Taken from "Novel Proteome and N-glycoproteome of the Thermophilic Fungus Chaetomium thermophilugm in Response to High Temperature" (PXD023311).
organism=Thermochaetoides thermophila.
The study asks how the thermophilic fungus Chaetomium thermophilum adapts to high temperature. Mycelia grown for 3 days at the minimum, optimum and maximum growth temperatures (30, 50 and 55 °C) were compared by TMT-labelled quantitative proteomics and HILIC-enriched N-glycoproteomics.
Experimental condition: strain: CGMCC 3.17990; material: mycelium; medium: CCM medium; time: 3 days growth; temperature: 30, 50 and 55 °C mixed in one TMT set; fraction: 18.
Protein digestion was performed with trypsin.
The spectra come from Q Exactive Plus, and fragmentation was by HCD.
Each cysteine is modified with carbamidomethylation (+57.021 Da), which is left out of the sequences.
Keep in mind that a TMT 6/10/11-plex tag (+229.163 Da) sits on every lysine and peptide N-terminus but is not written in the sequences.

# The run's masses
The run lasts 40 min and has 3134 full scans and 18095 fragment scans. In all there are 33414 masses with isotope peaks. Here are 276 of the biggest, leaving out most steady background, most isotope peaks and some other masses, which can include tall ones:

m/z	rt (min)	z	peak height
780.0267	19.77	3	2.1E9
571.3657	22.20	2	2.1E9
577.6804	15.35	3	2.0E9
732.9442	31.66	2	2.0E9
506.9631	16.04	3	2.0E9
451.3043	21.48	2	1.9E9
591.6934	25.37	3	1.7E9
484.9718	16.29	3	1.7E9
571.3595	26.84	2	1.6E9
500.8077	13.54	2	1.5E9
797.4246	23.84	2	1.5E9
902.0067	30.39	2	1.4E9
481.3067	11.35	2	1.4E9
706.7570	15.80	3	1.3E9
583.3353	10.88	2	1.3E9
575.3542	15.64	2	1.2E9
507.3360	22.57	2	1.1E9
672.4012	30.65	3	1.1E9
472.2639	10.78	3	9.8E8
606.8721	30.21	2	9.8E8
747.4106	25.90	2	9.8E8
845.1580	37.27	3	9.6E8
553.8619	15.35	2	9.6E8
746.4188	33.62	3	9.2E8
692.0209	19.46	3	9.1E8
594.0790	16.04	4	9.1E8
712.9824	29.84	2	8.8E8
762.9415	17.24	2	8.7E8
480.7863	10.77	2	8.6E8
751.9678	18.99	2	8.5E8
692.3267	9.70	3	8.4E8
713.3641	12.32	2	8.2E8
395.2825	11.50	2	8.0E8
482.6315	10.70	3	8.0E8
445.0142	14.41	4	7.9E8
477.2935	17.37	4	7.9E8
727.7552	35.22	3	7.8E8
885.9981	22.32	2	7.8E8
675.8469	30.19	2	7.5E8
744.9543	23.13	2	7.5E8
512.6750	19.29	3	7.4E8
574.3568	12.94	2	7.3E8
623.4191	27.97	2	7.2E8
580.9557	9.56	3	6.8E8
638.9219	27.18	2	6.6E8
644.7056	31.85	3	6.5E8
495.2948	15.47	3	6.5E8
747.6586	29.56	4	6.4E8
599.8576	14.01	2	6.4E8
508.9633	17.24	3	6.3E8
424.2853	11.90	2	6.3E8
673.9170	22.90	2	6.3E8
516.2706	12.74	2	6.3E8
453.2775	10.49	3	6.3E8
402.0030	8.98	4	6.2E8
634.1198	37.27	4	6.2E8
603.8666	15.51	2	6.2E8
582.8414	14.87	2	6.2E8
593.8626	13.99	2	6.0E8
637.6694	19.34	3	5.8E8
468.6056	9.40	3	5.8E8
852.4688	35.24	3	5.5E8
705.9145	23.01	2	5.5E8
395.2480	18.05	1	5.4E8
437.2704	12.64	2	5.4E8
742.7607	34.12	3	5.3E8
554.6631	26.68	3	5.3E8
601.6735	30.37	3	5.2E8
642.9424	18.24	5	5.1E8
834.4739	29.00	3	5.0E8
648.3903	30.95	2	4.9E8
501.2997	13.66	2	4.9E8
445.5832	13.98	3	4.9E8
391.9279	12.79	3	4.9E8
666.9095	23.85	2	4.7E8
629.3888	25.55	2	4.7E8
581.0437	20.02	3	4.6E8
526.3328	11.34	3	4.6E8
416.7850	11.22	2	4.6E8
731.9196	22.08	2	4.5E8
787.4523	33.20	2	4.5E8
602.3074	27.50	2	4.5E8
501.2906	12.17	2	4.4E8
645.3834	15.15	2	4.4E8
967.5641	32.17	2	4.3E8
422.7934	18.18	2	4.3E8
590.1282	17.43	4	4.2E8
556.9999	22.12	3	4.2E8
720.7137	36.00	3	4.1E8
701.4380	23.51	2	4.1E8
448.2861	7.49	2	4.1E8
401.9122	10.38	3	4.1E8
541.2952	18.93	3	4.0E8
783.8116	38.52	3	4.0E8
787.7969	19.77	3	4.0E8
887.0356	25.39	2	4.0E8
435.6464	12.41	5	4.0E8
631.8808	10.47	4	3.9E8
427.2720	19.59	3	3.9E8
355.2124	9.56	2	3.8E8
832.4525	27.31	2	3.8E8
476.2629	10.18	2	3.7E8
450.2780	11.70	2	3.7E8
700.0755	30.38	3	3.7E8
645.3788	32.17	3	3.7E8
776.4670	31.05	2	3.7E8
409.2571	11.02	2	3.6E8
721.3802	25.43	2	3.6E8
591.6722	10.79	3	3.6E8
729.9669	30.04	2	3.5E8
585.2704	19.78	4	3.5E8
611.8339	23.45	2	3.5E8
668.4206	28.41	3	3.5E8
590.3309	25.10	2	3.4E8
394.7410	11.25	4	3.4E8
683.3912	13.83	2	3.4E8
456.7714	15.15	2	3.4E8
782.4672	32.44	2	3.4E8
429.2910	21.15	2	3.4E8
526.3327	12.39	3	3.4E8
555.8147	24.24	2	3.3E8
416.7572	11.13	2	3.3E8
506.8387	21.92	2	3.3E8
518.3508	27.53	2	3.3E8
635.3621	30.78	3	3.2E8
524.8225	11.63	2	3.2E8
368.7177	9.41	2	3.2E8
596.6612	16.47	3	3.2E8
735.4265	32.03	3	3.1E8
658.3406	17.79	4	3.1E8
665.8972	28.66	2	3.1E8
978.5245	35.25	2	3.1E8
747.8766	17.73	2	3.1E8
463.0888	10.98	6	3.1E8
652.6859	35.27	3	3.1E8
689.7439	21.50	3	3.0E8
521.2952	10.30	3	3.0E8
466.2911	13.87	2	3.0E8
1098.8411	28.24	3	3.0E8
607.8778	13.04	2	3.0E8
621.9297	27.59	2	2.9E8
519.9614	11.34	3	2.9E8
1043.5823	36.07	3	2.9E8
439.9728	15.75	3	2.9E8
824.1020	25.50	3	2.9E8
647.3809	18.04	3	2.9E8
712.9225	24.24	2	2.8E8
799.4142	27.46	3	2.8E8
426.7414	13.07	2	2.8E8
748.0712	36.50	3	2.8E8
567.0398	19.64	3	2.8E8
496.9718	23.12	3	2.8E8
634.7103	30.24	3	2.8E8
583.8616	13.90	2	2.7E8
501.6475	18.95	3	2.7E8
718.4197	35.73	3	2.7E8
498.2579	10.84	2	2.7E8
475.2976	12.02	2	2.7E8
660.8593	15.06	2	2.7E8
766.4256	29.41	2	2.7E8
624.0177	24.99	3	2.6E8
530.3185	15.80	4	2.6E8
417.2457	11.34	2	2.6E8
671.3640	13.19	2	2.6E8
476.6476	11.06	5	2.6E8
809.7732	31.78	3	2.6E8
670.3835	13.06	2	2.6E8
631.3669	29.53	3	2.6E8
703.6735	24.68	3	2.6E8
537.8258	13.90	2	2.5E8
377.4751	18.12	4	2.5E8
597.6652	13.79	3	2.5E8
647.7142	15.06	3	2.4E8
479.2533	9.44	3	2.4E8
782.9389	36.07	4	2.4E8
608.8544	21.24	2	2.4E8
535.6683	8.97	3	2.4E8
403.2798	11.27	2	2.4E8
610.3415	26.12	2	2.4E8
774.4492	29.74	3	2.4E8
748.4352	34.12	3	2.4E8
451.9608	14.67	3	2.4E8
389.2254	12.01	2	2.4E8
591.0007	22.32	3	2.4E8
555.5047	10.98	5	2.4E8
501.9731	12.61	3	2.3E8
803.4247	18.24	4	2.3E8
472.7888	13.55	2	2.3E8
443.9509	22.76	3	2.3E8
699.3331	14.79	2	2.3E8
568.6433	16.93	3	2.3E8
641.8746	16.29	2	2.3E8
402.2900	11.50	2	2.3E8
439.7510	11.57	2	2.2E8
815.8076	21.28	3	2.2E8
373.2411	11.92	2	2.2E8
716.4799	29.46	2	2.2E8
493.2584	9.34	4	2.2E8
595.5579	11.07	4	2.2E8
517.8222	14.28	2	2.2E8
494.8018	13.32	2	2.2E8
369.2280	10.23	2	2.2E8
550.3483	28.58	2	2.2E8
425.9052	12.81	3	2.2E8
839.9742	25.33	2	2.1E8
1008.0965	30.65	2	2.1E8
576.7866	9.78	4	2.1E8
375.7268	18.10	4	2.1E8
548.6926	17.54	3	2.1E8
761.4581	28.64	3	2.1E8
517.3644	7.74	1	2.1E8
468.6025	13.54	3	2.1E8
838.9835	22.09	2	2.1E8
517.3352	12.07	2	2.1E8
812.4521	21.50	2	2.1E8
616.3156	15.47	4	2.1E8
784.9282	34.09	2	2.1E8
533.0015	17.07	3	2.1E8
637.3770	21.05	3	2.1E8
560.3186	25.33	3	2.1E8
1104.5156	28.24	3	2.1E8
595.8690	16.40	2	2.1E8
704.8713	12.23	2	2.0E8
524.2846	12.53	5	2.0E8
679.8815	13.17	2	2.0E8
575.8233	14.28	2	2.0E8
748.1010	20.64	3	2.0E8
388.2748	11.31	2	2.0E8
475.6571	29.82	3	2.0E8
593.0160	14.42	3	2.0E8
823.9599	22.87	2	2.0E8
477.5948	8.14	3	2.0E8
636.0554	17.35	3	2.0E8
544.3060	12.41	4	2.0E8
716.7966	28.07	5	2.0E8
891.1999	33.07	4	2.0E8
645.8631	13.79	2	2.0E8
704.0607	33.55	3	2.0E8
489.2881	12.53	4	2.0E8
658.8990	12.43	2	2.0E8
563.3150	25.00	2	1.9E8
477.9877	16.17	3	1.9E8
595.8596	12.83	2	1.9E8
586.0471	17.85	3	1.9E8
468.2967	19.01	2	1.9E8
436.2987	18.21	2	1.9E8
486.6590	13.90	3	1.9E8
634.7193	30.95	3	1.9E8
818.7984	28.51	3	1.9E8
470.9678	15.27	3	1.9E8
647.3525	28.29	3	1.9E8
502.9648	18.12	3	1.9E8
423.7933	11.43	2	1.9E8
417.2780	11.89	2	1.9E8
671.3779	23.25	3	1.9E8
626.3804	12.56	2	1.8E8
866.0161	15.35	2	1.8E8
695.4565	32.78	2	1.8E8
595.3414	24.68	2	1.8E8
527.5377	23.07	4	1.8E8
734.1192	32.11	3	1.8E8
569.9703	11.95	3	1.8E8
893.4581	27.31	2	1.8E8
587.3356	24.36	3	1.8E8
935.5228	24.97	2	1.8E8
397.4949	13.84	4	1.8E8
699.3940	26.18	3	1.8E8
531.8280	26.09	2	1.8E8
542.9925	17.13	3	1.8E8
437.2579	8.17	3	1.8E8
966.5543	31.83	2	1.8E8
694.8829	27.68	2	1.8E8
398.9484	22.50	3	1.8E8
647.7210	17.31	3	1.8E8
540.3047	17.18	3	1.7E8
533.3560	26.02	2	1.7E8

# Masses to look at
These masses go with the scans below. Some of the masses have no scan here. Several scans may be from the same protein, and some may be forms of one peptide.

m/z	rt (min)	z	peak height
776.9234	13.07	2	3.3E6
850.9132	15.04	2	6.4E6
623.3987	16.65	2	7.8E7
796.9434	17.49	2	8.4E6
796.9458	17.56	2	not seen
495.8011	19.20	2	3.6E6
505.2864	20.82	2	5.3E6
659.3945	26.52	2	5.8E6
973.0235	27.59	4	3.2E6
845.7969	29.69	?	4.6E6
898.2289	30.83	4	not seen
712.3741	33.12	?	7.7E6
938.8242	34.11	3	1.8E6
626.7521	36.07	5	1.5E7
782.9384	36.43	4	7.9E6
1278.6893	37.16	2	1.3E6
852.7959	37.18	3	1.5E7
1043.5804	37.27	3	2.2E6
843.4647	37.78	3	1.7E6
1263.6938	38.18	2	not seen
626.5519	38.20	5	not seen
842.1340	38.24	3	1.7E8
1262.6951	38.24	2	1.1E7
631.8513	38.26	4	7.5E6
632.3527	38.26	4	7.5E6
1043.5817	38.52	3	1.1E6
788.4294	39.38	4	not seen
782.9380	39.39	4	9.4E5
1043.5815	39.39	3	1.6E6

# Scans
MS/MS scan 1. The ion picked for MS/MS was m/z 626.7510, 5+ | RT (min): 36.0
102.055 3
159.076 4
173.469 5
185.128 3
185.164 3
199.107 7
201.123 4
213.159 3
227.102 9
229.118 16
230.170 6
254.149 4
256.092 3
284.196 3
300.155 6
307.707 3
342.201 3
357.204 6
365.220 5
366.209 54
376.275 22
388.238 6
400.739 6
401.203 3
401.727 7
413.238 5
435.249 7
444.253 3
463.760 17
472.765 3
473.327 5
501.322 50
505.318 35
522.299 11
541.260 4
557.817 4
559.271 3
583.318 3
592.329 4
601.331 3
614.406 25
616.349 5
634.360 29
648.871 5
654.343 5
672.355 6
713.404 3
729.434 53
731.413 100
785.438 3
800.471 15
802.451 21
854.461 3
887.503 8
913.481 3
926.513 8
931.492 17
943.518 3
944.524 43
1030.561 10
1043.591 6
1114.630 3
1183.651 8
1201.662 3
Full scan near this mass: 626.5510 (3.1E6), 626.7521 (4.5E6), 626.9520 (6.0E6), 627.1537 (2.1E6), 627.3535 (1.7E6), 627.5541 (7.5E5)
Likeliest peptide: TGLIDASGVASLLGTTEVAIVEAPEEK selected as M+1 - high, 99%
From: Mitochondrial heat shock protein 60-like protein (CTHT_0006080, G0RYB3, Chaetomium thermophilum)
Peak assignments:
731.41  y4
366.21  y4(2+)
729.43  b5
501.32  b3
944.52  b8
505.32  y2
634.36  y3
614.41  b4
376.28  y1
802.45  y5
931.49  y6
229.12  int ID
800.47  b6
1030.56  y7
227.10  int PE
887.50  b7
926.51  b8-H2O
1183.65  b11-H2O
401.73  y5(2+)
199.11  int PE-CO
388.24  b2
300.16  int IDA
230.17  whole tag
1043.59  b9
357.20  y4-H2O(2+)
616.35  y3-H2O
473.33  a3
413.24  int LIDA
648.87  y10-NH3(2+)
201.12  int SL
159.08  int AS
213.16  int IV
185.13  int AI
913.48  y6-H2O
284.20  int GLI
102.06  E immonium
185.16  int IV-CO
1201.66  b11
713.40  y4-H2O
342.20  int LID
1114.63  b10
401.20  int TEVA

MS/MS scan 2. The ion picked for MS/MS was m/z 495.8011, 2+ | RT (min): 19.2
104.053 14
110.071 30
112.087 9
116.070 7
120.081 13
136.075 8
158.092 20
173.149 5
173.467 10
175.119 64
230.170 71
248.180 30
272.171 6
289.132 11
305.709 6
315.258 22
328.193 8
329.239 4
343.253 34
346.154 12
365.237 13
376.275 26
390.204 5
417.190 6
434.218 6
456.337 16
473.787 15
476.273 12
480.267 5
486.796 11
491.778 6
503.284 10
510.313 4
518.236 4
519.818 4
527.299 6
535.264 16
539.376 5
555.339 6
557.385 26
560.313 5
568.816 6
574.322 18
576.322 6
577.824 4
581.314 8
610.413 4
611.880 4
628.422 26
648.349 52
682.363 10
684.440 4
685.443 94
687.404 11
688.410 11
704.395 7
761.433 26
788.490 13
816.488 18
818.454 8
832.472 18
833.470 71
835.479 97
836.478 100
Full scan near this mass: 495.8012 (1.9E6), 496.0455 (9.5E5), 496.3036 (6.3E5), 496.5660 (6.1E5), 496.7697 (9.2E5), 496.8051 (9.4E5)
Likeliest peptide: ILTAGMR - high, 99%
From: Glycosyltransferase family 28 N-terminal domain-containing protein (CTHT_0053400, G0SDY0, Chaetomium thermophilum)
Peak assignments:
685.44  b5
230.17  whole tag
175.12  y1
648.35  y6
343.25  b1
628.42  b4
557.39  b3
315.26  a1
158.09  y1-NH3
816.49  b6
456.34  b2
535.26  y5
104.05  M immonium
788.49  a6
346.15  y3-NH3
289.13  y2-NH3
486.80  precursor-H2O(2+)
112.09  R-NH3 immonium
434.22  y4
417.19  y4-NH3
539.38  b3-H2O
610.41  b4-H2O
518.24  y5-NH3
Apparently also in the isolation window: CIALLTTAHPR, charge 3, m/z 494.62; its peaks: y2 272.17, y4 480.27, b2 503.28, b3 574.32, y5 581.31, y6 682.36, b4 687.40

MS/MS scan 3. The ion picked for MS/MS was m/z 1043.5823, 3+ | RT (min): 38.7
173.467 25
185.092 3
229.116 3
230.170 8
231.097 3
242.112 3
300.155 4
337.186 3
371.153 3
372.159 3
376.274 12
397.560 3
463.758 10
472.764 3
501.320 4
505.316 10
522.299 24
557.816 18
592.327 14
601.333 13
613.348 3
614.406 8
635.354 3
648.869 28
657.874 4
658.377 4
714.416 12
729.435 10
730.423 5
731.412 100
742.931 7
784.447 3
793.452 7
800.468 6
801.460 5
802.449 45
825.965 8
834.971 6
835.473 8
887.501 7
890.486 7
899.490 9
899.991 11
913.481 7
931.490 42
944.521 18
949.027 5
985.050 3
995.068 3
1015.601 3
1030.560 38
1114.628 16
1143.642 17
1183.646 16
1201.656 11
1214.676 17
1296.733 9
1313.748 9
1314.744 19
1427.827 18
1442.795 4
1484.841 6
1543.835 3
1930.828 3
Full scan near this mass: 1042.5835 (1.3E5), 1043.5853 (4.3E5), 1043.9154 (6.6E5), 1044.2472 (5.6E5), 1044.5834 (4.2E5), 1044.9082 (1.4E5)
Likeliest peptide: TGLIDASGVASLLGTTEVAIVEAPEEK - high, 99%
From: Mitochondrial heat shock protein 60-like protein (CTHT_0006080, G0RYB3, Chaetomium thermophilum)
Peak assignments:
731.41  y4
802.45  y5
931.49  y6
1030.56  y7
648.87  y10-NH3(2+)
1314.74  b12
1427.83  b13
944.52  b8
1143.64  y8
1214.68  y9
1114.63  b10
1183.65  b11-H2O
376.27  y1
899.99  y15-NH3(2+) isotope
1201.66  b11
729.44  b5
505.32  y2
899.49  y15-NH3(2+)
1296.73  b12-H2O
1313.75  y10
230.17  whole tag
614.41  b4
913.48  y6-H2O
887.50  b7
1484.84  b14
800.47  b6
501.32  b3
1442.80  y11
300.16  int IDA
231.10  int TE
1543.84  y12
229.12  int ID

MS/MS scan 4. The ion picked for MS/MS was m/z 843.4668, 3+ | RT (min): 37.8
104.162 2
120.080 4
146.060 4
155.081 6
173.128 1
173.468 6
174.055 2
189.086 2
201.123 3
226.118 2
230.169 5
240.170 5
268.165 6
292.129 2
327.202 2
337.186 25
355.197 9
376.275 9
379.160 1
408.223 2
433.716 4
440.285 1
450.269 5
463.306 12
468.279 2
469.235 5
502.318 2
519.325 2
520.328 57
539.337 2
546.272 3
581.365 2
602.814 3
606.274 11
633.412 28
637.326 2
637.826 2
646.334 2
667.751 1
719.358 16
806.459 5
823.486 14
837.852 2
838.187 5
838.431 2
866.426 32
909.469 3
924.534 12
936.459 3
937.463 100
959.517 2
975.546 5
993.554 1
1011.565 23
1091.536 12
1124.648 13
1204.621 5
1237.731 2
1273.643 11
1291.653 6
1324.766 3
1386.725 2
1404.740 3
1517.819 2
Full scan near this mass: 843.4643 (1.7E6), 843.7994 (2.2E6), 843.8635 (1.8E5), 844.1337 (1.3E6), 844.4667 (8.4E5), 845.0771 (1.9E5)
Likeliest peptide: CTDIFAPGLSILSTW[+3.9949]IGSK - fairly high, 90%
From: Serine-type endopeptidase-like protein (CTHT_0008160, G0RZZ4, Chaetomium thermophilum)
Peak assignments:
937.46  b6
520.33  y3
866.43  b5
633.41  y4
1011.57  y7
719.36  b4
823.49  y5
1124.65  y8
924.53  y6
463.31  y2
1091.54  b8
606.27  b3
1273.64  b10-H2O
376.28  y1
355.20  int PGLS
268.17  int PGL
155.08  int PG
1291.65  b10
1204.62  b9
230.17  whole tag
806.46  y5-NH3
120.08  F immonium
909.47  a6
201.12  int LS
1324.77  y10
1404.74  b11
292.13  int TW[+3.9949]
502.32  y3-H2O
1517.82  b12
581.37  int PGLSIL
838.43  a5
468.28  int PGLSI
1237.73  y9
1386.73  b11-H2O
226.12  int APG
189.09  int ST
993.55  y7-H2O
173.13  int LS-CO
379.16  int STW[+3.9949]

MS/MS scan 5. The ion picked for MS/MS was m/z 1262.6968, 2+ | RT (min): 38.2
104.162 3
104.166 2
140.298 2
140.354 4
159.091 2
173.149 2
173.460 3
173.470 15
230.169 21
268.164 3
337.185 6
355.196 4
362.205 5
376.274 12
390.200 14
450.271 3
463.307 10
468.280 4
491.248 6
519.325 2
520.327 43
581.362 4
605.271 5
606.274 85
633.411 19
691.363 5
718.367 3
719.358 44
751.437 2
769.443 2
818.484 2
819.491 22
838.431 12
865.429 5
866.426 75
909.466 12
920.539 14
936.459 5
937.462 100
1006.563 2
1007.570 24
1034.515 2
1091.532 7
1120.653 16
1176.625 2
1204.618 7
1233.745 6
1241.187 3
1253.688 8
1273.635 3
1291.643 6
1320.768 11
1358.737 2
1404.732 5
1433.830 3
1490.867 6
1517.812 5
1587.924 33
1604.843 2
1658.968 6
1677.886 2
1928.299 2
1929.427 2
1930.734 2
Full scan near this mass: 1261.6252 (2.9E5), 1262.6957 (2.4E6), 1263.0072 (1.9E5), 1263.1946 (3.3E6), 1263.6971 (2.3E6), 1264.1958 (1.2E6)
Compared with scan 4, this peptide measures about 4.00 Da lighter. Recurring here: that scan's b9, b10, b11, b12, y1, y2, y3 and y4. Shifted by that mass: scan 4's y5 to 819.49, y6 to 920.54, y7 to 1007.57, y8 to 1120.65, y9 to 1233.75.
Likeliest peptide: CTDIFAPGLSILSTWIGSK - high, 99%
From: Serine-type endopeptidase-like protein (CTHT_0008160, G0RZZ4, Chaetomium thermophilum)
Peak assignments:
937.46  b6
606.27  b3
866.43  b5
719.36  b4
520.33  y3
1587.92  y13
1007.57  y7
819.49  y5
230.17  whole tag
633.41  y4
1120.65  y8
920.54  y6
390.20  b1
909.47  a6
838.43  a5
376.27  y1
1320.77  y10
463.31  y2
1253.69  precursor-H2O(2+)
1091.53  b8
1204.62  b9
1658.97  y14
1490.87  y12
1233.75  y9
1291.64  b10
491.25  b2
691.36  a4
362.21  a1
1517.81  b12
1404.73  b11
355.20  int PGLS
581.36  int PGLSIL
468.28  int PGLSI
268.16  int PGL
1273.64  b10-H2O
159.09  W immonium
1176.63  a9
1604.84  b13
1034.52  b7

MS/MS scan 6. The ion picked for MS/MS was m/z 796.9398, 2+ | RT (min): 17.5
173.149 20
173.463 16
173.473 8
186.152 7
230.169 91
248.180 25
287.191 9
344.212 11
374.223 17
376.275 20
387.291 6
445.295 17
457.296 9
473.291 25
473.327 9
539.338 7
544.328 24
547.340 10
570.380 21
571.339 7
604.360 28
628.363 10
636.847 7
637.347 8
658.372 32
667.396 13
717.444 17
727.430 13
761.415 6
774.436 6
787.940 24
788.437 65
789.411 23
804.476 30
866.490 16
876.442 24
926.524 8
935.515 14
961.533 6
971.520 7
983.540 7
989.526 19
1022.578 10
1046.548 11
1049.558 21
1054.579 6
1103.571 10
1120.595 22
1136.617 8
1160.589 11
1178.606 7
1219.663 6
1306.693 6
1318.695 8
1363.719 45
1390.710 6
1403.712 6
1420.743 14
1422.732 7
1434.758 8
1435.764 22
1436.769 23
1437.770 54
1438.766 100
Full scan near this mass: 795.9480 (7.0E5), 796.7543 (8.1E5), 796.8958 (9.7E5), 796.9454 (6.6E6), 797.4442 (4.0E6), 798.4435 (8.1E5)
Likeliest peptide: no peptide assigned

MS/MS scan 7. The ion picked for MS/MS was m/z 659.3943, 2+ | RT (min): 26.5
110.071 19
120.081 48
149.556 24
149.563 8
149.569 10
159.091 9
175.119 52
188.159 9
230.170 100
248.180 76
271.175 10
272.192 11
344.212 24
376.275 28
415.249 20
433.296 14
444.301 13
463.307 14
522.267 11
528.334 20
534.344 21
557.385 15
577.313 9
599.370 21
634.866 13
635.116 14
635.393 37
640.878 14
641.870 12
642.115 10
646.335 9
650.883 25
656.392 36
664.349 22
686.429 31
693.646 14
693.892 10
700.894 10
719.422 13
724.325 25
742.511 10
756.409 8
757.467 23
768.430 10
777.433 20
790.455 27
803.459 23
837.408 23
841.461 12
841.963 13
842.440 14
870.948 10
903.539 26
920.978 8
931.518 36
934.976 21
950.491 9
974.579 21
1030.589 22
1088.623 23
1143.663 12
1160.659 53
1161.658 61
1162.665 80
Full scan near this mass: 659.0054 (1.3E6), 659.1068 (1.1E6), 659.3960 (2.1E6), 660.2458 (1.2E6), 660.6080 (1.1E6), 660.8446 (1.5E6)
Likeliest peptide: NALAGFQVLR - high, 99%
From: Putative pre-mRNA splicing protein (CTHT_0038140, G0S8A6, Chaetomium thermophilum)
Peak assignments:
230.17  whole tag
175.12  y1
120.08  F immonium
931.52  b7
656.39  b5
790.46  y7
903.54  y8
650.88  precursor-NH3(2+)
344.21  b1
803.46  b6
1030.59  b8
974.58  y9
599.37  b4
415.25  b2
528.33  b3
719.42  y6
1143.66  b9
271.18  y2-NH3

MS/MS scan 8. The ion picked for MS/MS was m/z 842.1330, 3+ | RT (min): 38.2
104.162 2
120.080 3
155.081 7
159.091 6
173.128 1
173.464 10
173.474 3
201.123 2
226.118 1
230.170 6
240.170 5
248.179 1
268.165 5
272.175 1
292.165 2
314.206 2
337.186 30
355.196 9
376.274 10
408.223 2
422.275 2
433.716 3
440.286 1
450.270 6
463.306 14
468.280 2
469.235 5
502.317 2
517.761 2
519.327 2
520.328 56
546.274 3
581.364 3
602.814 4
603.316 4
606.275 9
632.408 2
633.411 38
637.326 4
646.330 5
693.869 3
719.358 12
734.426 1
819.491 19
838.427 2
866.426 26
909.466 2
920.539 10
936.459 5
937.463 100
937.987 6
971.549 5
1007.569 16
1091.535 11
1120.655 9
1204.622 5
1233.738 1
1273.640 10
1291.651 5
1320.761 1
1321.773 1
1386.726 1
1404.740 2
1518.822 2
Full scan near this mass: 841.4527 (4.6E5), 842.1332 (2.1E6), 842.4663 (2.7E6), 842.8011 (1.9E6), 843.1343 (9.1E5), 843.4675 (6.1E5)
The same neutral mass as scan 5, at another charge and at about the same time. The peaks in common include scan 5's y3, y4, y5, y6, y7, y8, y9 and y10.
Likeliest peptide: CTDIFAPGLSILSTWIGSK - high, 99%
From: Serine-type endopeptidase-like protein (CTHT_0008160, G0RZZ4, Chaetomium thermophilum)
Peak assignments:
937.46  b6
520.33  y3
633.41  y4
866.43  b5
819.49  y5
1007.57  y7
463.31  y2
719.36  b4
1091.54  b8
920.54  y6
376.27  y1
1273.64  b10-H2O
355.20  int PGLS
606.28  b3
1120.66  y8
155.08  int PG
230.17  whole tag
159.09  W immonium
268.17  int PGL
1204.62  b9
1291.65  b10
120.08  F immonium
581.36  int PGLSIL
909.47  a6
201.12  int LS
1404.74  b11
468.28  int PGLSI
838.43  a5
502.32  y3-H2O
314.21  int LSI
226.12  int APG
1321.77  y10 isotope
1386.73  b11-H2O
173.13  int LS-CO
1233.74  y9
1320.76  y10

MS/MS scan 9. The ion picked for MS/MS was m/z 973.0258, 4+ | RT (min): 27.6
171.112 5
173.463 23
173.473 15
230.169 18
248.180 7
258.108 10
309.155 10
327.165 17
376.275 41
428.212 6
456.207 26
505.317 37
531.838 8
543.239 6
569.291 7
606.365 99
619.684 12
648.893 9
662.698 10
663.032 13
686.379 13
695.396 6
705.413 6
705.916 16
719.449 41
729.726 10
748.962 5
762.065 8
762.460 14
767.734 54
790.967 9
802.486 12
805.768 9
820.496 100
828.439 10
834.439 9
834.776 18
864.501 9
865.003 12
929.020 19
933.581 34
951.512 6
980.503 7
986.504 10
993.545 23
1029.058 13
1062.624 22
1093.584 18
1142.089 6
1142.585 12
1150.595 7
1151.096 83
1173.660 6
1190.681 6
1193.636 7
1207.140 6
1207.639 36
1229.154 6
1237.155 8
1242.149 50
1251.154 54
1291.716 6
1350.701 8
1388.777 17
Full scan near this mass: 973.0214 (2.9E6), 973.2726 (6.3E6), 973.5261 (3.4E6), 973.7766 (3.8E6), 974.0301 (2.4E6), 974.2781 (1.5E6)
Likeliest peptide: LFTNKPHNLGFEEAEDLSPTQEITLTEK - high, 99%
From: Putative thioredoxin protein (CTHT_0073130, G0SHR8, Chaetomium thermophilum)
Peak assignments:
820.50  y5
606.37  y3
1151.10  b16(2+)
767.73  b16(3+)
1251.15  b18(2+)
1242.15  b18-H2O(2+)
376.28  y1
719.45  y4
505.32  y2
1207.64  b17(2+)
933.58  y6
456.21  int PTQE
993.55  b13(2+)
1062.62  y7
929.02  b12(2+)
834.78  b18(3+) isotope
230.17  whole tag
1093.58  b15(2+)
327.17  int PTQ
1388.78  y10
705.92  b8(2+)
762.46  b9(2+)
663.03  b13(3+) isotope
686.38  b14(3+)
1029.06  b14(2+)
619.68  b12(3+)
1142.59  b16-NH3(2+)
865.00  b11(2+) isotope
802.49  y5-H2O
309.16  int PTQ-H2O
258.11  int QE
662.70  b13(3+)
648.89  b7(2+)
864.50  b11(2+)
790.97  b10(2+)
834.44  b18(3+)
531.84  b5(2+)
569.29  int PTQEI
1142.09  b16-H2O(2+)
1173.66  y8-NH3
1190.68  y8
705.41  b4
171.11  int LG

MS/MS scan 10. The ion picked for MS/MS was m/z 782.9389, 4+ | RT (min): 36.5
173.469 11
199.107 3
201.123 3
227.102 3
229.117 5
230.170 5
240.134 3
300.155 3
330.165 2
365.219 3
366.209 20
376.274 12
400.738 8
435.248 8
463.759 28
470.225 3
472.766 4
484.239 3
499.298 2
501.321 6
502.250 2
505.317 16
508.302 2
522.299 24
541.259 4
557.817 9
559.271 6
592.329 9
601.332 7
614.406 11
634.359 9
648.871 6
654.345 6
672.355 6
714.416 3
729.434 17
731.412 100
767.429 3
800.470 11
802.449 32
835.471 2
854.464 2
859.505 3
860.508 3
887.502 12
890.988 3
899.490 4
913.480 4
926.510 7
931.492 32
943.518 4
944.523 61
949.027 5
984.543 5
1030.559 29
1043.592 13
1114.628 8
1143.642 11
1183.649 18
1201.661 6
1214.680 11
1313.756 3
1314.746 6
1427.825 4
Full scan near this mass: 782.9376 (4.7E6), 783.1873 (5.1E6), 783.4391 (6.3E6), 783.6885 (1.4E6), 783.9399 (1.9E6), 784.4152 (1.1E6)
The same neutral mass as scan 3, in a different charge state, but 2 min earlier. Recurring here: that scan's y2, y4, y5, y6, y7, y8, y9 and y10.
Likeliest peptide: TGLIDASGVASLLGTTEVAIVEAPEEK - high, 99%
From: Mitochondrial heat shock protein 60-like protein (CTHT_0006080, G0RYB3, Chaetomium thermophilum)
Peak assignments:
731.41  y4
944.52  b8
802.45  y5
931.49  y6
1030.56  y7
366.21  y4(2+)
1183.65  b11-H2O
729.43  b5
505.32  y2
1043.59  b9
376.27  y1
887.50  b7
1214.68  y9
800.47  b6
614.41  b4
1143.64  y8
634.36  y3
1114.63  b10
926.51  b8-H2O
1201.66  b11
501.32  b3
648.87  y10-NH3(2+)
1314.75  b12
230.17  whole tag
229.12  int ID
899.49  y15-NH3(2+)
913.48  y6-H2O
1427.83  b13
1313.76  y10
227.10  int PE
300.16  int IDA
199.11  int PE-CO
201.12  int SL
859.51  a7
330.17  int TEV

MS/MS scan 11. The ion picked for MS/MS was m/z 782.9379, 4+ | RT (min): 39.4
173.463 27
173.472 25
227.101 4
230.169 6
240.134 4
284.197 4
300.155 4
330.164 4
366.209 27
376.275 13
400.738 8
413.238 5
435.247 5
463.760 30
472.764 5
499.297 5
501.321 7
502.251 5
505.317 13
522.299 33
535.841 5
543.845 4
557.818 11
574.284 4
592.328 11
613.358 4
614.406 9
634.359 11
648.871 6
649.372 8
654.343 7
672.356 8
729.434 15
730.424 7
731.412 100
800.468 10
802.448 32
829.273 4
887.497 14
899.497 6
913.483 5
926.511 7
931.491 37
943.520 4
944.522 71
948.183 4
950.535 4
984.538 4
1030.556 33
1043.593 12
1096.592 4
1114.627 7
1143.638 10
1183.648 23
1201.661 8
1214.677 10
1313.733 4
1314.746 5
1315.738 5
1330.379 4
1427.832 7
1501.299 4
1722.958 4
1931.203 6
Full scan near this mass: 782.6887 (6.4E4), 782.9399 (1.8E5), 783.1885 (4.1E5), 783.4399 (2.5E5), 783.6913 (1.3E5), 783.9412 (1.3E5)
The same neutral mass as scan 3, in a different charge state. Recurring here: that scan's y1, y2, y4, y5, y6, y7, y8 and y9.
Likeliest peptide: TGLIDASGVASLLGTTEVAIVEAPEEK - high, 99%
From: Mitochondrial heat shock protein 60-like protein (CTHT_0006080, G0RYB3, Chaetomium thermophilum)
Peak assignments:
731.41  y4
944.52  b8
931.49  y6
1030.56  y7
802.45  y5
366.21  y4(2+)
1183.65  b11-H2O
729.43  b5
887.50  b7
505.32  y2
376.28  y1
1043.59  b9
634.36  y3
1143.64  y8
800.47  b6
1214.68  y9
614.41  b4
649.37  y10-NH3(2+) isotope
1201.66  b11
1427.83  b13
501.32  b3
1114.63  b10
926.51  b8-H2O
230.17  whole tag
648.87  y10-NH3(2+)
913.48  y6-H2O
1315.74  b12 isotope
1314.75  b12
413.24  int LIDA
300.16  int IDA
330.16  int TEV
227.10  int PE
284.20  int GLI

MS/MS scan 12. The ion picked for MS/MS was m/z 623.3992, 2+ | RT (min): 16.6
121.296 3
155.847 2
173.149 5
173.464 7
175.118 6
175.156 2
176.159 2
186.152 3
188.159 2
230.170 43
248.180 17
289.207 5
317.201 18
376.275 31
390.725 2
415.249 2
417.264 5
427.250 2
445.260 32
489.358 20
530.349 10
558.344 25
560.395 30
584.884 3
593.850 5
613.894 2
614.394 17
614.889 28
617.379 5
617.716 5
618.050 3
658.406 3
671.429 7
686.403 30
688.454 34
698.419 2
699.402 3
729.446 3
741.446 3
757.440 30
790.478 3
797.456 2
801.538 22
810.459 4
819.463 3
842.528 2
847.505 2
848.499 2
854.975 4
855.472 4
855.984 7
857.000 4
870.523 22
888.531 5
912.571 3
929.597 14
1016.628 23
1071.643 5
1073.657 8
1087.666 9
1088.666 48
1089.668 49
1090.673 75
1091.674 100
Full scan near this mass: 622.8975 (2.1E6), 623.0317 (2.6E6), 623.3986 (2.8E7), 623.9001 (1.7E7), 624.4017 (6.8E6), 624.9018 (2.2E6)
Likeliest peptide: SQIQALK - high, 99%
From: t-SNARE coiled-coil homology domain-containing protein (CTHT_0062890, G0SE89, Chaetomium thermophilum)
Peak assignments:
230.17  whole tag
688.45  y4
445.26  b2
376.28  y1
686.40  b4
757.44  b5
560.40  y3
614.89  precursor-NH3(2+)
558.34  b3
870.52  b6
801.54  y5
489.36  y2
317.20  b1
614.39  precursor-H2O(2+)
929.60  y6
530.35  a3
671.43  y4-NH3
417.26  a2
289.21  a1
658.41  a4
912.57  y6-NH3
729.45  a5
842.53  a6
427.25  b2-H2O

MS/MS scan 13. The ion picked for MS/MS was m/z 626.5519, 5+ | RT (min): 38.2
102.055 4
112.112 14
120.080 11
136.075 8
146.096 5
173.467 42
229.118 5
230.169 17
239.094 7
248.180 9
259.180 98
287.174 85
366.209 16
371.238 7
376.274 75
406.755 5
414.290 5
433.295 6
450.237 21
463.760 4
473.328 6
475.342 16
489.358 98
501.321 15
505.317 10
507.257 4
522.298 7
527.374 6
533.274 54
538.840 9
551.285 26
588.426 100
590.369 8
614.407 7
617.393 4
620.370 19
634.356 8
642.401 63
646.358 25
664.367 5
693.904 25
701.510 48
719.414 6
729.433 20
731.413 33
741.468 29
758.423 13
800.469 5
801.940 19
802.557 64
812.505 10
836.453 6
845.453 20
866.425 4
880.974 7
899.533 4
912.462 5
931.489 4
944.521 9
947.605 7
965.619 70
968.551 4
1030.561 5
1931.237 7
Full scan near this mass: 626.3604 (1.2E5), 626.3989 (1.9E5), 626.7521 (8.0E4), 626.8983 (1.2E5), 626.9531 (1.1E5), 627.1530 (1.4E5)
The same neutral mass as scan 11, in a different charge state. Shared peaks include scan 11's b8, y1, y2, y3, y4, y4(2+), y6 and y7.
Likeliest peptide: TGLIDASGVASLLGTTEVAIVEAPEEK - fairly high, 90%
From: Mitochondrial heat shock protein 60-like protein (CTHT_0006080, G0RYB3, Chaetomium thermophilum)
Peak assignments:
376.27  y1
731.41  y4
729.43  b5
230.17  whole tag
366.21  y4(2+)
501.32  b3
505.32  y2
944.52  b8
634.36  y3
614.41  b4
473.33  a3
1030.56  y7
800.47  b6
931.49  y6
102.06  E immonium

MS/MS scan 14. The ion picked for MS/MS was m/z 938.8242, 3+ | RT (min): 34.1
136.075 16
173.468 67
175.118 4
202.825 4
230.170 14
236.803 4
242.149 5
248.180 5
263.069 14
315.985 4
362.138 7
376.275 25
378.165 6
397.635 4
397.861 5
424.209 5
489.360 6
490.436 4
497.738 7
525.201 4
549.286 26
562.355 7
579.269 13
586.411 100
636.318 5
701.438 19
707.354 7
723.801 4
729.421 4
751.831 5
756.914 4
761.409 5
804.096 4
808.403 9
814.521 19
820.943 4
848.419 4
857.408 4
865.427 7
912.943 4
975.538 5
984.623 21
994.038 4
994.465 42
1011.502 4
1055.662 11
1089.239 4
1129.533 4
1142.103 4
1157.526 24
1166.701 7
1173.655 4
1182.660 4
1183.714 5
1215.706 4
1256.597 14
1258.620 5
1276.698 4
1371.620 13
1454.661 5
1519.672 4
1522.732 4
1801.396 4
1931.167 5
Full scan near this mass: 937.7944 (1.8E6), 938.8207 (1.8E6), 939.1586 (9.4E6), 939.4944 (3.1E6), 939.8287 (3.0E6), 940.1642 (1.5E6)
Likeliest peptide: GFN[+0.9840]SATGEYVDM[+15.9949]IQAGILDPLK - fairly high, 95%
From: Mitochondrial heat shock protein 60-like protein (CTHT_0006080, G0RYB3, Chaetomium thermophilum)
Peak assignments:
586.41  y3
994.47  b8
549.29  b3
376.28  y1
1157.53  b9
984.62  y7
814.52  y5
701.44  y4
136.08  Y immonium
230.17  whole tag
263.07  int DM[+15.9949]
1256.60  b10
1371.62  b11
1055.66  y8
808.40  b6
362.14  int VDM[+15.9949]
865.43  b7
1166.70  y9-NH3
707.35  b5
378.17  int YVD
489.36  y2
242.15  int IQ
1183.71  y9
636.32  b4
1454.66  b12-CH4SO
525.20  int YVDM[+15.9949]
1129.53  a9

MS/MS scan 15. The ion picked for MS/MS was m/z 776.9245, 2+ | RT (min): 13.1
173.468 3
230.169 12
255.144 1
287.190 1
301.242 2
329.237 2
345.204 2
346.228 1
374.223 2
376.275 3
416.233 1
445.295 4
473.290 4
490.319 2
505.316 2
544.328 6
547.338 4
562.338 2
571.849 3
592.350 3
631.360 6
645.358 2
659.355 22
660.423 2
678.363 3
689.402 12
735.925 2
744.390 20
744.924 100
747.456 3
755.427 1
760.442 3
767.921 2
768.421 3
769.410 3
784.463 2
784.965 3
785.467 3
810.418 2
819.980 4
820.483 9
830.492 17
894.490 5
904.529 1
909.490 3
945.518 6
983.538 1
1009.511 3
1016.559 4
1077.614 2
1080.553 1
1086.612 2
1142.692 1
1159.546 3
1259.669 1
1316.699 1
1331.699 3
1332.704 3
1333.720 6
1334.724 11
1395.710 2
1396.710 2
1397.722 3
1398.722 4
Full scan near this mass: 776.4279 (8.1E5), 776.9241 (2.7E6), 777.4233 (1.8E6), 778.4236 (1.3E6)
Likeliest peptide: GSVAN[+0.9840]M[+15.9949]SLGGGK - high, 99%
From: Serine-type endopeptidase-like protein (CTHT_0008160, G0RZZ4, Chaetomium thermophilum)
Peak assignments:
744.92  precursor-CH4SO(2+)
659.36  b5
830.49  y7-CH4SO
230.17  whole tag
945.52  y8-CH4SO
631.36  a5
544.33  b4
894.49  y7
473.29  b3
547.34  y4
1016.56  y9-CH4SO
445.30  a3
376.28  y1
747.46  y6
1009.51  y8
768.42  precursor-H2O(2+) isotope
660.42  y5
767.92  precursor-H2O(2+)
374.22  b2
490.32  y3
287.19  b1
346.23  a2
1080.55  y9

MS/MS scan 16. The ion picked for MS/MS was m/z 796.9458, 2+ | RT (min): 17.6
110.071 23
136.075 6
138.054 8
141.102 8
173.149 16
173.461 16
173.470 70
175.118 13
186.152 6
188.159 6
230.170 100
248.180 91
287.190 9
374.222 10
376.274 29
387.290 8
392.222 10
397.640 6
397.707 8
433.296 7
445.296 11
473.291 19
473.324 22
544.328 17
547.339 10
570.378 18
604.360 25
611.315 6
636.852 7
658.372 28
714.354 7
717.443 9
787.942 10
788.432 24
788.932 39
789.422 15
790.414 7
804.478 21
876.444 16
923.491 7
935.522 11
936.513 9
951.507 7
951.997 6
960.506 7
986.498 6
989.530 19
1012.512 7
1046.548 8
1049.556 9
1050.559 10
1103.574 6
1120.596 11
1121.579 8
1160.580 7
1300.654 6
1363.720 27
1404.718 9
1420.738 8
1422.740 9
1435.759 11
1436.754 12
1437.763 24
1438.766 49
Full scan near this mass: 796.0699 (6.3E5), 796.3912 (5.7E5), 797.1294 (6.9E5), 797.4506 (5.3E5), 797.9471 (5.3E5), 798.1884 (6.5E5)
Likeliest peptide: no peptide assigned

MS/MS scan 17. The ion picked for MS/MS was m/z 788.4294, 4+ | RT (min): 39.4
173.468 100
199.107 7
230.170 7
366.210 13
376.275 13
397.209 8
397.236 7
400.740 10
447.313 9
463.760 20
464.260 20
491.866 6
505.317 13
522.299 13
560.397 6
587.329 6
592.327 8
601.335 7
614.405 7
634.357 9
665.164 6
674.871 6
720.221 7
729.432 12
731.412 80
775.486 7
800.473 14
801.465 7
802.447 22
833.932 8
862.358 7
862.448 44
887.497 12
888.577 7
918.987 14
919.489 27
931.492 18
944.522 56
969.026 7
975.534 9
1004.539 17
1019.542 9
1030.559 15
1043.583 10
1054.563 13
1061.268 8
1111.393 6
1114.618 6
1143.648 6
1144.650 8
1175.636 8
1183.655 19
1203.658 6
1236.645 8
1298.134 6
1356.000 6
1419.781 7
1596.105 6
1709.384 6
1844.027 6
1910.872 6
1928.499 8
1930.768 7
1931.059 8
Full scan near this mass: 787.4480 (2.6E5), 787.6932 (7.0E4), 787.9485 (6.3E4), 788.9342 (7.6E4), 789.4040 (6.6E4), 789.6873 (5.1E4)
Compared with scan 10, this peptide measures about 21.96 Da heavier. Recurring here: scan 10's y2, y3, y4, y4(2+), y5, y6, y7 and y8.
Likeliest peptide: TGLIDASGVASLLGTTEVAIVEAPEEK and a sodium ion in place of a proton (+21.982 Da), position not fixed by the fragments - fairly high, 90%
From: Mitochondrial heat shock protein 60-like protein (CTHT_0006080, G0RYB3, Chaetomium thermophilum)
Peak assignments:
731.41  y4
944.52  b8
862.45  y14(2+)
919.49  y15(2+) isotope
802.45  y5
1183.66  b11-H2O
931.49  y6
1030.56  y7
800.47  b6
918.99  y15(2+)
366.21  y4(2+)
1054.56  y18(2+)
376.28  y1
505.32  y2
729.43  b5
887.50  b7
1043.58  b9
975.53  y16(2+)
634.36  y3
1144.65  y8 isotope
833.93  y13(2+)
397.21  int VEAP
230.17  whole tag
614.41  b4
1114.62  b10
1143.65  y8

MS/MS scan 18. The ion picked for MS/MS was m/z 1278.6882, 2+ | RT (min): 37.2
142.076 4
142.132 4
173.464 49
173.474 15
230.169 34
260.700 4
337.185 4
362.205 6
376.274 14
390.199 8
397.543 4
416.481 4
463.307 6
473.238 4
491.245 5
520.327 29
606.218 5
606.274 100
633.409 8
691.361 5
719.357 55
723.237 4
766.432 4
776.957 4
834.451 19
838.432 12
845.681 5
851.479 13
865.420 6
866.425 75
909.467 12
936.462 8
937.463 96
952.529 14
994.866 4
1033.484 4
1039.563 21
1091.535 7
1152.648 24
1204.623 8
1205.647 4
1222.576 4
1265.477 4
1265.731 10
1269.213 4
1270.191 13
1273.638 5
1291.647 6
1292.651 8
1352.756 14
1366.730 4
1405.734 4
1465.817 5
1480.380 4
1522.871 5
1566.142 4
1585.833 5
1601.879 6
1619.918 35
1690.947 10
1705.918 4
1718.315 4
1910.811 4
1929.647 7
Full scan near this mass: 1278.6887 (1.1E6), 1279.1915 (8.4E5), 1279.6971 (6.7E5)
Relative to scan 5, the neutral mass is about 31.98 Da heavier. Shared peaks include scan 5's b6, b8, b9, b10, y1, y2, y3 and y4. Moved by the same mass: scan 5's y5 to 851.48, y6 to 952.53, y7 to 1039.56, y8 to 1152.65, y9 to 1265.73.
Likeliest peptide: CTDIFAPGLSILSTW[+31.9898]IGSK - fairly high, 90%
From: Serine-type endopeptidase-like protein (CTHT_0008160, G0RZZ4, Chaetomium thermophilum)
Peak assignments:
606.27  b3
937.46  b6
866.43  b5
719.36  b4
1619.92  y13
230.17  whole tag
520.33  y3
1152.65  y8
1039.56  y7
834.45  y5-NH3
952.53  y6
376.27  y1
1352.76  y10
1270.19  precursor-NH3(2+)
851.48  y5
838.43  a5
909.47  a6
1690.95  y14
1265.73  y9
390.20  b1
633.41  y4
1292.65  b10 isotope
1204.62  b9
1091.54  b8
362.21  a1
463.31  y2
1291.65  b10
491.25  b2
1522.87  y12
691.36  a4
1273.64  b10-H2O
1705.92  b14
473.24  b2-H2O

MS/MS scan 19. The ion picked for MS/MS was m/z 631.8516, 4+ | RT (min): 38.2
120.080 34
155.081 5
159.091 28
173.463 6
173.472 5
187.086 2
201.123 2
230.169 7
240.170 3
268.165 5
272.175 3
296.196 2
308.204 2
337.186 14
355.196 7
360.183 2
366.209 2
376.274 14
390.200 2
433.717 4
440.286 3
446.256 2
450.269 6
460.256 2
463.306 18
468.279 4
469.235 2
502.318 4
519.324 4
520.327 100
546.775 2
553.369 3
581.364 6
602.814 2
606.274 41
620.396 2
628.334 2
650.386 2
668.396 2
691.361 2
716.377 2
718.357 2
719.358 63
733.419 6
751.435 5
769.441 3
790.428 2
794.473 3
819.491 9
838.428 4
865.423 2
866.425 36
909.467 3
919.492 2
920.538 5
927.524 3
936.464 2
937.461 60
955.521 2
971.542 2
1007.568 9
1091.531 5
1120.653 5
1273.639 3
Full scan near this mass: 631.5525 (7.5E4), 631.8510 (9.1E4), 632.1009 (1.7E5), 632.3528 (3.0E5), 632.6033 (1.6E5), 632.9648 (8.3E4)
Same neutral mass as scan 8, in a different charge state and at about the same time. Recurring here: that scan's b8, y1, y2, y3, y5, y6, y7 and y8.
Likeliest peptide: CTDIFAPGLSILSTWIGSK - high, 99%
From: Serine-type endopeptidase-like protein (CTHT_0008160, G0RZZ4, Chaetomium thermophilum)
Peak assignments:
520.33  y3
719.36  b4
937.46  b6
606.27  b3
866.43  b5
120.08  F immonium
159.09  W immonium
463.31  y2
376.27  y1
1007.57  y7
819.49  y5
230.17  whole tag
355.20  int PGLS
581.36  int PGLSIL
155.08  int PG
920.54  y6
1091.53  b8
1120.65  y8
268.17  int PGL
502.32  y3-H2O
468.28  int PGLSI
838.43  a5
794.47  y13(2+)
909.47  a6
1273.64  b10-H2O
201.12  int LS
390.20  b1
308.20  y4-H2O(2+)
691.36  a4

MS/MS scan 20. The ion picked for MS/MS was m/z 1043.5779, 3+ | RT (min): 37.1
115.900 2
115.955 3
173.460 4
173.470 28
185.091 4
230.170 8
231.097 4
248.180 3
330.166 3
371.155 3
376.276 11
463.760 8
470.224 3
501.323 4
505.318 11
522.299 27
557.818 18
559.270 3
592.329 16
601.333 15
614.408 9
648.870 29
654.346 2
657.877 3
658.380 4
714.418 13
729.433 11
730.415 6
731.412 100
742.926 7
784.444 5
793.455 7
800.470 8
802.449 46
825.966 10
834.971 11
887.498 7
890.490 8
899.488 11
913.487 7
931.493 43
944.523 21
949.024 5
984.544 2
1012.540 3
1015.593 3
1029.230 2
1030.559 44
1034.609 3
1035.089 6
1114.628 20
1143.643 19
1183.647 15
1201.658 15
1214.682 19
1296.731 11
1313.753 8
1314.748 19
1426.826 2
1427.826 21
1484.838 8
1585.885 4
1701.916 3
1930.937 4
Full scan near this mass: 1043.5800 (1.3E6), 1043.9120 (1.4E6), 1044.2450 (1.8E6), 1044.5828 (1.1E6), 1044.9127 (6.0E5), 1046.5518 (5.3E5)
The same neutral mass as scan 11, at another charge, but 2 min earlier. Recurring here: scan 11's y1, y2, y4, y5, y6, y7, y8 and y9.
Likeliest peptide: TGLIDASGVASLLGTTEVAIVEAPEEK - high, 99%
From: Mitochondrial heat shock protein 60-like protein (CTHT_0006080, G0RYB3, Chaetomium thermophilum)
Peak assignments:
731.41  y4
802.45  y5
1030.56  y7
931.49  y6
648.87  y10-NH3(2+)
1427.83  b13
944.52  b8
1114.63  b10
1314.75  b12
1214.68  y9
1143.64  y8
1183.65  b11-H2O
1201.66  b11
505.32  y2
1296.73  b12-H2O
899.49  y15-NH3(2+)
729.43  b5
376.28  y1
614.41  b4
1313.75  y10
800.47  b6
1484.84  b14
230.17  whole tag
887.50  b7
913.49  y6-H2O
784.44  y5-H2O
501.32  b3
231.10  int TE
1585.89  b15
1012.54  y7-H2O
1701.92  y14
330.17  int TEV

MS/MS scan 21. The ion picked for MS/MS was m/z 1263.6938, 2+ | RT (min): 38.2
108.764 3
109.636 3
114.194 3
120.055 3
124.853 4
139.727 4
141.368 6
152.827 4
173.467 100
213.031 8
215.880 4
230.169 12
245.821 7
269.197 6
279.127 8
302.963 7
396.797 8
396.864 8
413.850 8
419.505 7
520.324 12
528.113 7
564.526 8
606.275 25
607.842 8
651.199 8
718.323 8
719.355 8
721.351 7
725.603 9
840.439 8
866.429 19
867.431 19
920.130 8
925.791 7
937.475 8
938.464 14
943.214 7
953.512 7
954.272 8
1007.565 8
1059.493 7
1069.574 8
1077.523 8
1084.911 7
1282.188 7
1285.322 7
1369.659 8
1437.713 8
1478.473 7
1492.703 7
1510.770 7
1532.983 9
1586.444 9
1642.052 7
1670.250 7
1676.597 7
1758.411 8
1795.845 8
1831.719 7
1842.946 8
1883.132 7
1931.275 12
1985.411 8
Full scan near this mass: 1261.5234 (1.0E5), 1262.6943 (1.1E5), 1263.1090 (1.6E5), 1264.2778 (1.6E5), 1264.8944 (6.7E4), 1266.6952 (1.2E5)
Likeliest peptide: CTDIFAPGLSILSTWIGSK selected as M+2 - medium, 75%
From: Serine-type endopeptidase-like protein (CTHT_0008160, G0RZZ4, Chaetomium thermophilum), if the peptide is right
Peak assignments:
606.28  b3
867.43  b5 isotope
866.43  b5
230.17  whole tag
520.32  y3
719.36  b4
937.48  b6
1007.57  y7

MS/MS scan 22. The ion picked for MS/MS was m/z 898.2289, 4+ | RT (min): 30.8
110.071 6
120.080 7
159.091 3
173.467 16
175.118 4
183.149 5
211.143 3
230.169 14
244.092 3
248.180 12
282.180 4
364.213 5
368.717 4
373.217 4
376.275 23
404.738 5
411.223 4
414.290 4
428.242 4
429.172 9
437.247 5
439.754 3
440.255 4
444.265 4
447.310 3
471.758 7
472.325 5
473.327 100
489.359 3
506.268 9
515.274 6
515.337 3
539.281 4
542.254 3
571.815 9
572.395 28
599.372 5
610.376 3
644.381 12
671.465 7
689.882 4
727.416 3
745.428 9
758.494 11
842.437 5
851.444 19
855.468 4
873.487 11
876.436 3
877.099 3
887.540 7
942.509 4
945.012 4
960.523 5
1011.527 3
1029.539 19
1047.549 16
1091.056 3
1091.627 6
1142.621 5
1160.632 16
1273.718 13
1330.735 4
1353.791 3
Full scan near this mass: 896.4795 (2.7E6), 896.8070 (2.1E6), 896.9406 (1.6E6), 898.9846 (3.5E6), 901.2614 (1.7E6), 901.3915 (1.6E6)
Likeliest peptide: ALTETQSSLLGGENAPLAEGAGTTGFESVVPK - high, 99%
From: Putative pre-mRNA splicing protein (CTHT_0038140, G0S8A6, Chaetomium thermophilum)
Peak assignments:
473.33  y2
572.40  y3
376.28  y1
1029.54  b8-H2O
1047.55  b8
1160.63  b9
230.17  whole tag
1273.72  b10
644.38  b4
758.49  y5
873.49  b6
745.43  b5
120.08  F immonium
671.47  y4
887.54  y6
1091.63  y8
183.15  int PL-CO
960.52  b7
1142.62  b9-H2O
945.01  y17(2+)
411.22  int PLAE
282.18  int APL
539.28  int PLAEGA
942.51  b7-H2O
414.29  b2
1330.74  b11
855.47  b6-H2O
211.14  int PL
515.34  b3
244.09  int EN
727.42  b5-H2O

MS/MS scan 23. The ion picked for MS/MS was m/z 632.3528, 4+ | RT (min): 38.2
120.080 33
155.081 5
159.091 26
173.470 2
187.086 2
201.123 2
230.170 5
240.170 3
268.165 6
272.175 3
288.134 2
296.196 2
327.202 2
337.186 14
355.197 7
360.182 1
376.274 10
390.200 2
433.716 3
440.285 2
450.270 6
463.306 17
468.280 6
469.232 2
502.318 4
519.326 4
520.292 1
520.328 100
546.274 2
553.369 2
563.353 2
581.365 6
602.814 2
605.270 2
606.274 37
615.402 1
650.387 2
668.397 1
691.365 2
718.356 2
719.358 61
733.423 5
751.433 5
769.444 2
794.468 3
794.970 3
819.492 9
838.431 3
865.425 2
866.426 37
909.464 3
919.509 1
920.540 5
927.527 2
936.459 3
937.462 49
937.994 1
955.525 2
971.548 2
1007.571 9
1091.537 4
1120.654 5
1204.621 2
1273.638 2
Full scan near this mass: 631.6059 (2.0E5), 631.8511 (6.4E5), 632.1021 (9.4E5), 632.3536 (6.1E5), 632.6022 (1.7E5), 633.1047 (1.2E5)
Likeliest peptide: CTDIFAPGLSILSTWIGSK selected as M+2 - high, 99%
From: Serine-type endopeptidase-like protein (CTHT_0008160, G0RZZ4, Chaetomium thermophilum)
Peak assignments:
520.33  y3
719.36  b4
937.46  b6
866.43  b5
606.27  b3
120.08  F immonium
159.09  W immonium
463.31  y2
376.27  y1
1007.57  y7
819.49  y5
355.20  int PGLS
468.28  int PGLSI
268.17  int PGL
581.37  int PGLSIL
920.54  y6
1120.65  y8
155.08  int PG
230.17  whole tag
502.32  y3-H2O
1091.54  b8
838.43  a5
794.97  y13(2+) isotope
909.46  a6
794.47  y13(2+)
201.12  int LS
1273.64  b10-H2O
691.37  a4
390.20  b1
1204.62  b9
288.13  int TW
615.40  y4-H2O

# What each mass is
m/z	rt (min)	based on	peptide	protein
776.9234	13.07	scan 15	GSVAN[+0.9840]M[+15.9949]SLGGGK	Serine-type endopeptidase-like protein (G0RZZ4)
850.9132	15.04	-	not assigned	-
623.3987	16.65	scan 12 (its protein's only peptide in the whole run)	SQIQALK	t-SNARE coiled-coil homology domain-containing protein (G0SE89) (rests on one peptide)
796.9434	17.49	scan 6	not assigned	-
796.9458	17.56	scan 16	not assigned	-
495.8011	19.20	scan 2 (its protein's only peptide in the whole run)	ILTAGMR	Glycosyltransferase family 28 N-terminal domain-containing protein (G0SDY0) (rests on one peptide)
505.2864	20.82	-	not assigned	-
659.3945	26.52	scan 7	NALAGFQVLR	Putative pre-mRNA splicing protein (G0S8A6)
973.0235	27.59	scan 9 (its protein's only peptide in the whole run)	LFTNKPHNLGFEEAEDLSPTQEITLTEK	Putative thioredoxin protein (G0SHR8) (rests on one peptide)
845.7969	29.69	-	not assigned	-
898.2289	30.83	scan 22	ALTETQSSLLGGENAPLAEGAGTTGFESVVPK	Putative pre-mRNA splicing protein (G0S8A6)
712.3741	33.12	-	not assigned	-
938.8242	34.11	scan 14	GFN[+0.9840]SATGEYVDM[+15.9949]IQAGILDPLK	Mitochondrial heat shock protein 60-like protein (G0RYB3)
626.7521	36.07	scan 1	TGLIDASGVASLLGTTEVAIVEAPEEK selected as M+1	Mitochondrial heat shock protein 60-like protein (G0RYB3)
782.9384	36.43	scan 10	TGLIDASGVASLLGTTEVAIVEAPEEK	Mitochondrial heat shock protein 60-like protein (G0RYB3)
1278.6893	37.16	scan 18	CTDIFAPGLSILSTW[+31.9898]IGSK	Serine-type endopeptidase-like protein (G0RZZ4)
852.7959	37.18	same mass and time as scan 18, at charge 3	CTDIFAPGLSILSTW[+31.9898]IGSK	Serine-type endopeptidase-like protein (G0RZZ4)
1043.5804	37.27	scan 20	TGLIDASGVASLLGTTEVAIVEAPEEK	Mitochondrial heat shock protein 60-like protein (G0RYB3)
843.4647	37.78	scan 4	CTDIFAPGLSILSTW[+3.9949]IGSK	Serine-type endopeptidase-like protein (G0RZZ4)
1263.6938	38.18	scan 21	CTDIFAPGLSILSTWIGSK selected as M+2 (uncertain)	Serine-type endopeptidase-like protein (G0RZZ4), if the peptide is right
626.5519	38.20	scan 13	TGLIDASGVASLLGTTEVAIVEAPEEK	Mitochondrial heat shock protein 60-like protein (G0RYB3)
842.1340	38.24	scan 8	CTDIFAPGLSILSTWIGSK	Serine-type endopeptidase-like protein (G0RZZ4)
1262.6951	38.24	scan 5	CTDIFAPGLSILSTWIGSK	Serine-type endopeptidase-like protein (G0RZZ4)
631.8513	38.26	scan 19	CTDIFAPGLSILSTWIGSK	Serine-type endopeptidase-like protein (G0RZZ4)
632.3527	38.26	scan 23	CTDIFAPGLSILSTWIGSK selected as M+2	Serine-type endopeptidase-like protein (G0RZZ4)
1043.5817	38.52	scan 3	TGLIDASGVASLLGTTEVAIVEAPEEK	Mitochondrial heat shock protein 60-like protein (G0RYB3)
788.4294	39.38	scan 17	TGLIDASGVASLLGTTEVAIVEAPEEK and a sodium ion in place of a proton (+21.982 Da), position not fixed by the fragments	Mitochondrial heat shock protein 60-like protein (G0RYB3)
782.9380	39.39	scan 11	TGLIDASGVASLLGTTEVAIVEAPEEK	Mitochondrial heat shock protein 60-like protein (G0RYB3)
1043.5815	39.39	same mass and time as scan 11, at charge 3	TGLIDASGVASLLGTTEVAIVEAPEEK	Mitochondrial heat shock protein 60-like protein (G0RYB3)

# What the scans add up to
- Scans 1, 3, 10, 11, 13, 14, 17 and 20: 2 peptides of Mitochondrial heat shock protein 60-like protein (CTHT_0006080, G0RYB3, Chaetomium thermophilum). These scans cover residues 508-529 and 533-559 of its 575 residues.
- Scans 4, 5, 8, 15, 18, 19 and 23: 2 peptides of Serine-type endopeptidase-like protein (CTHT_0008160, G0RZZ4, Chaetomium thermophilum). These scans cover residues 289-300 and 361-379 of its 532 residues. Scan 21 may belong here too.
- Scans 7 and 22: 2 peptides of Putative pre-mRNA splicing protein (CTHT_0038140, G0S8A6, Chaetomium thermophilum). These scans cover residues 385-416 and 712-721 of its 768 residues.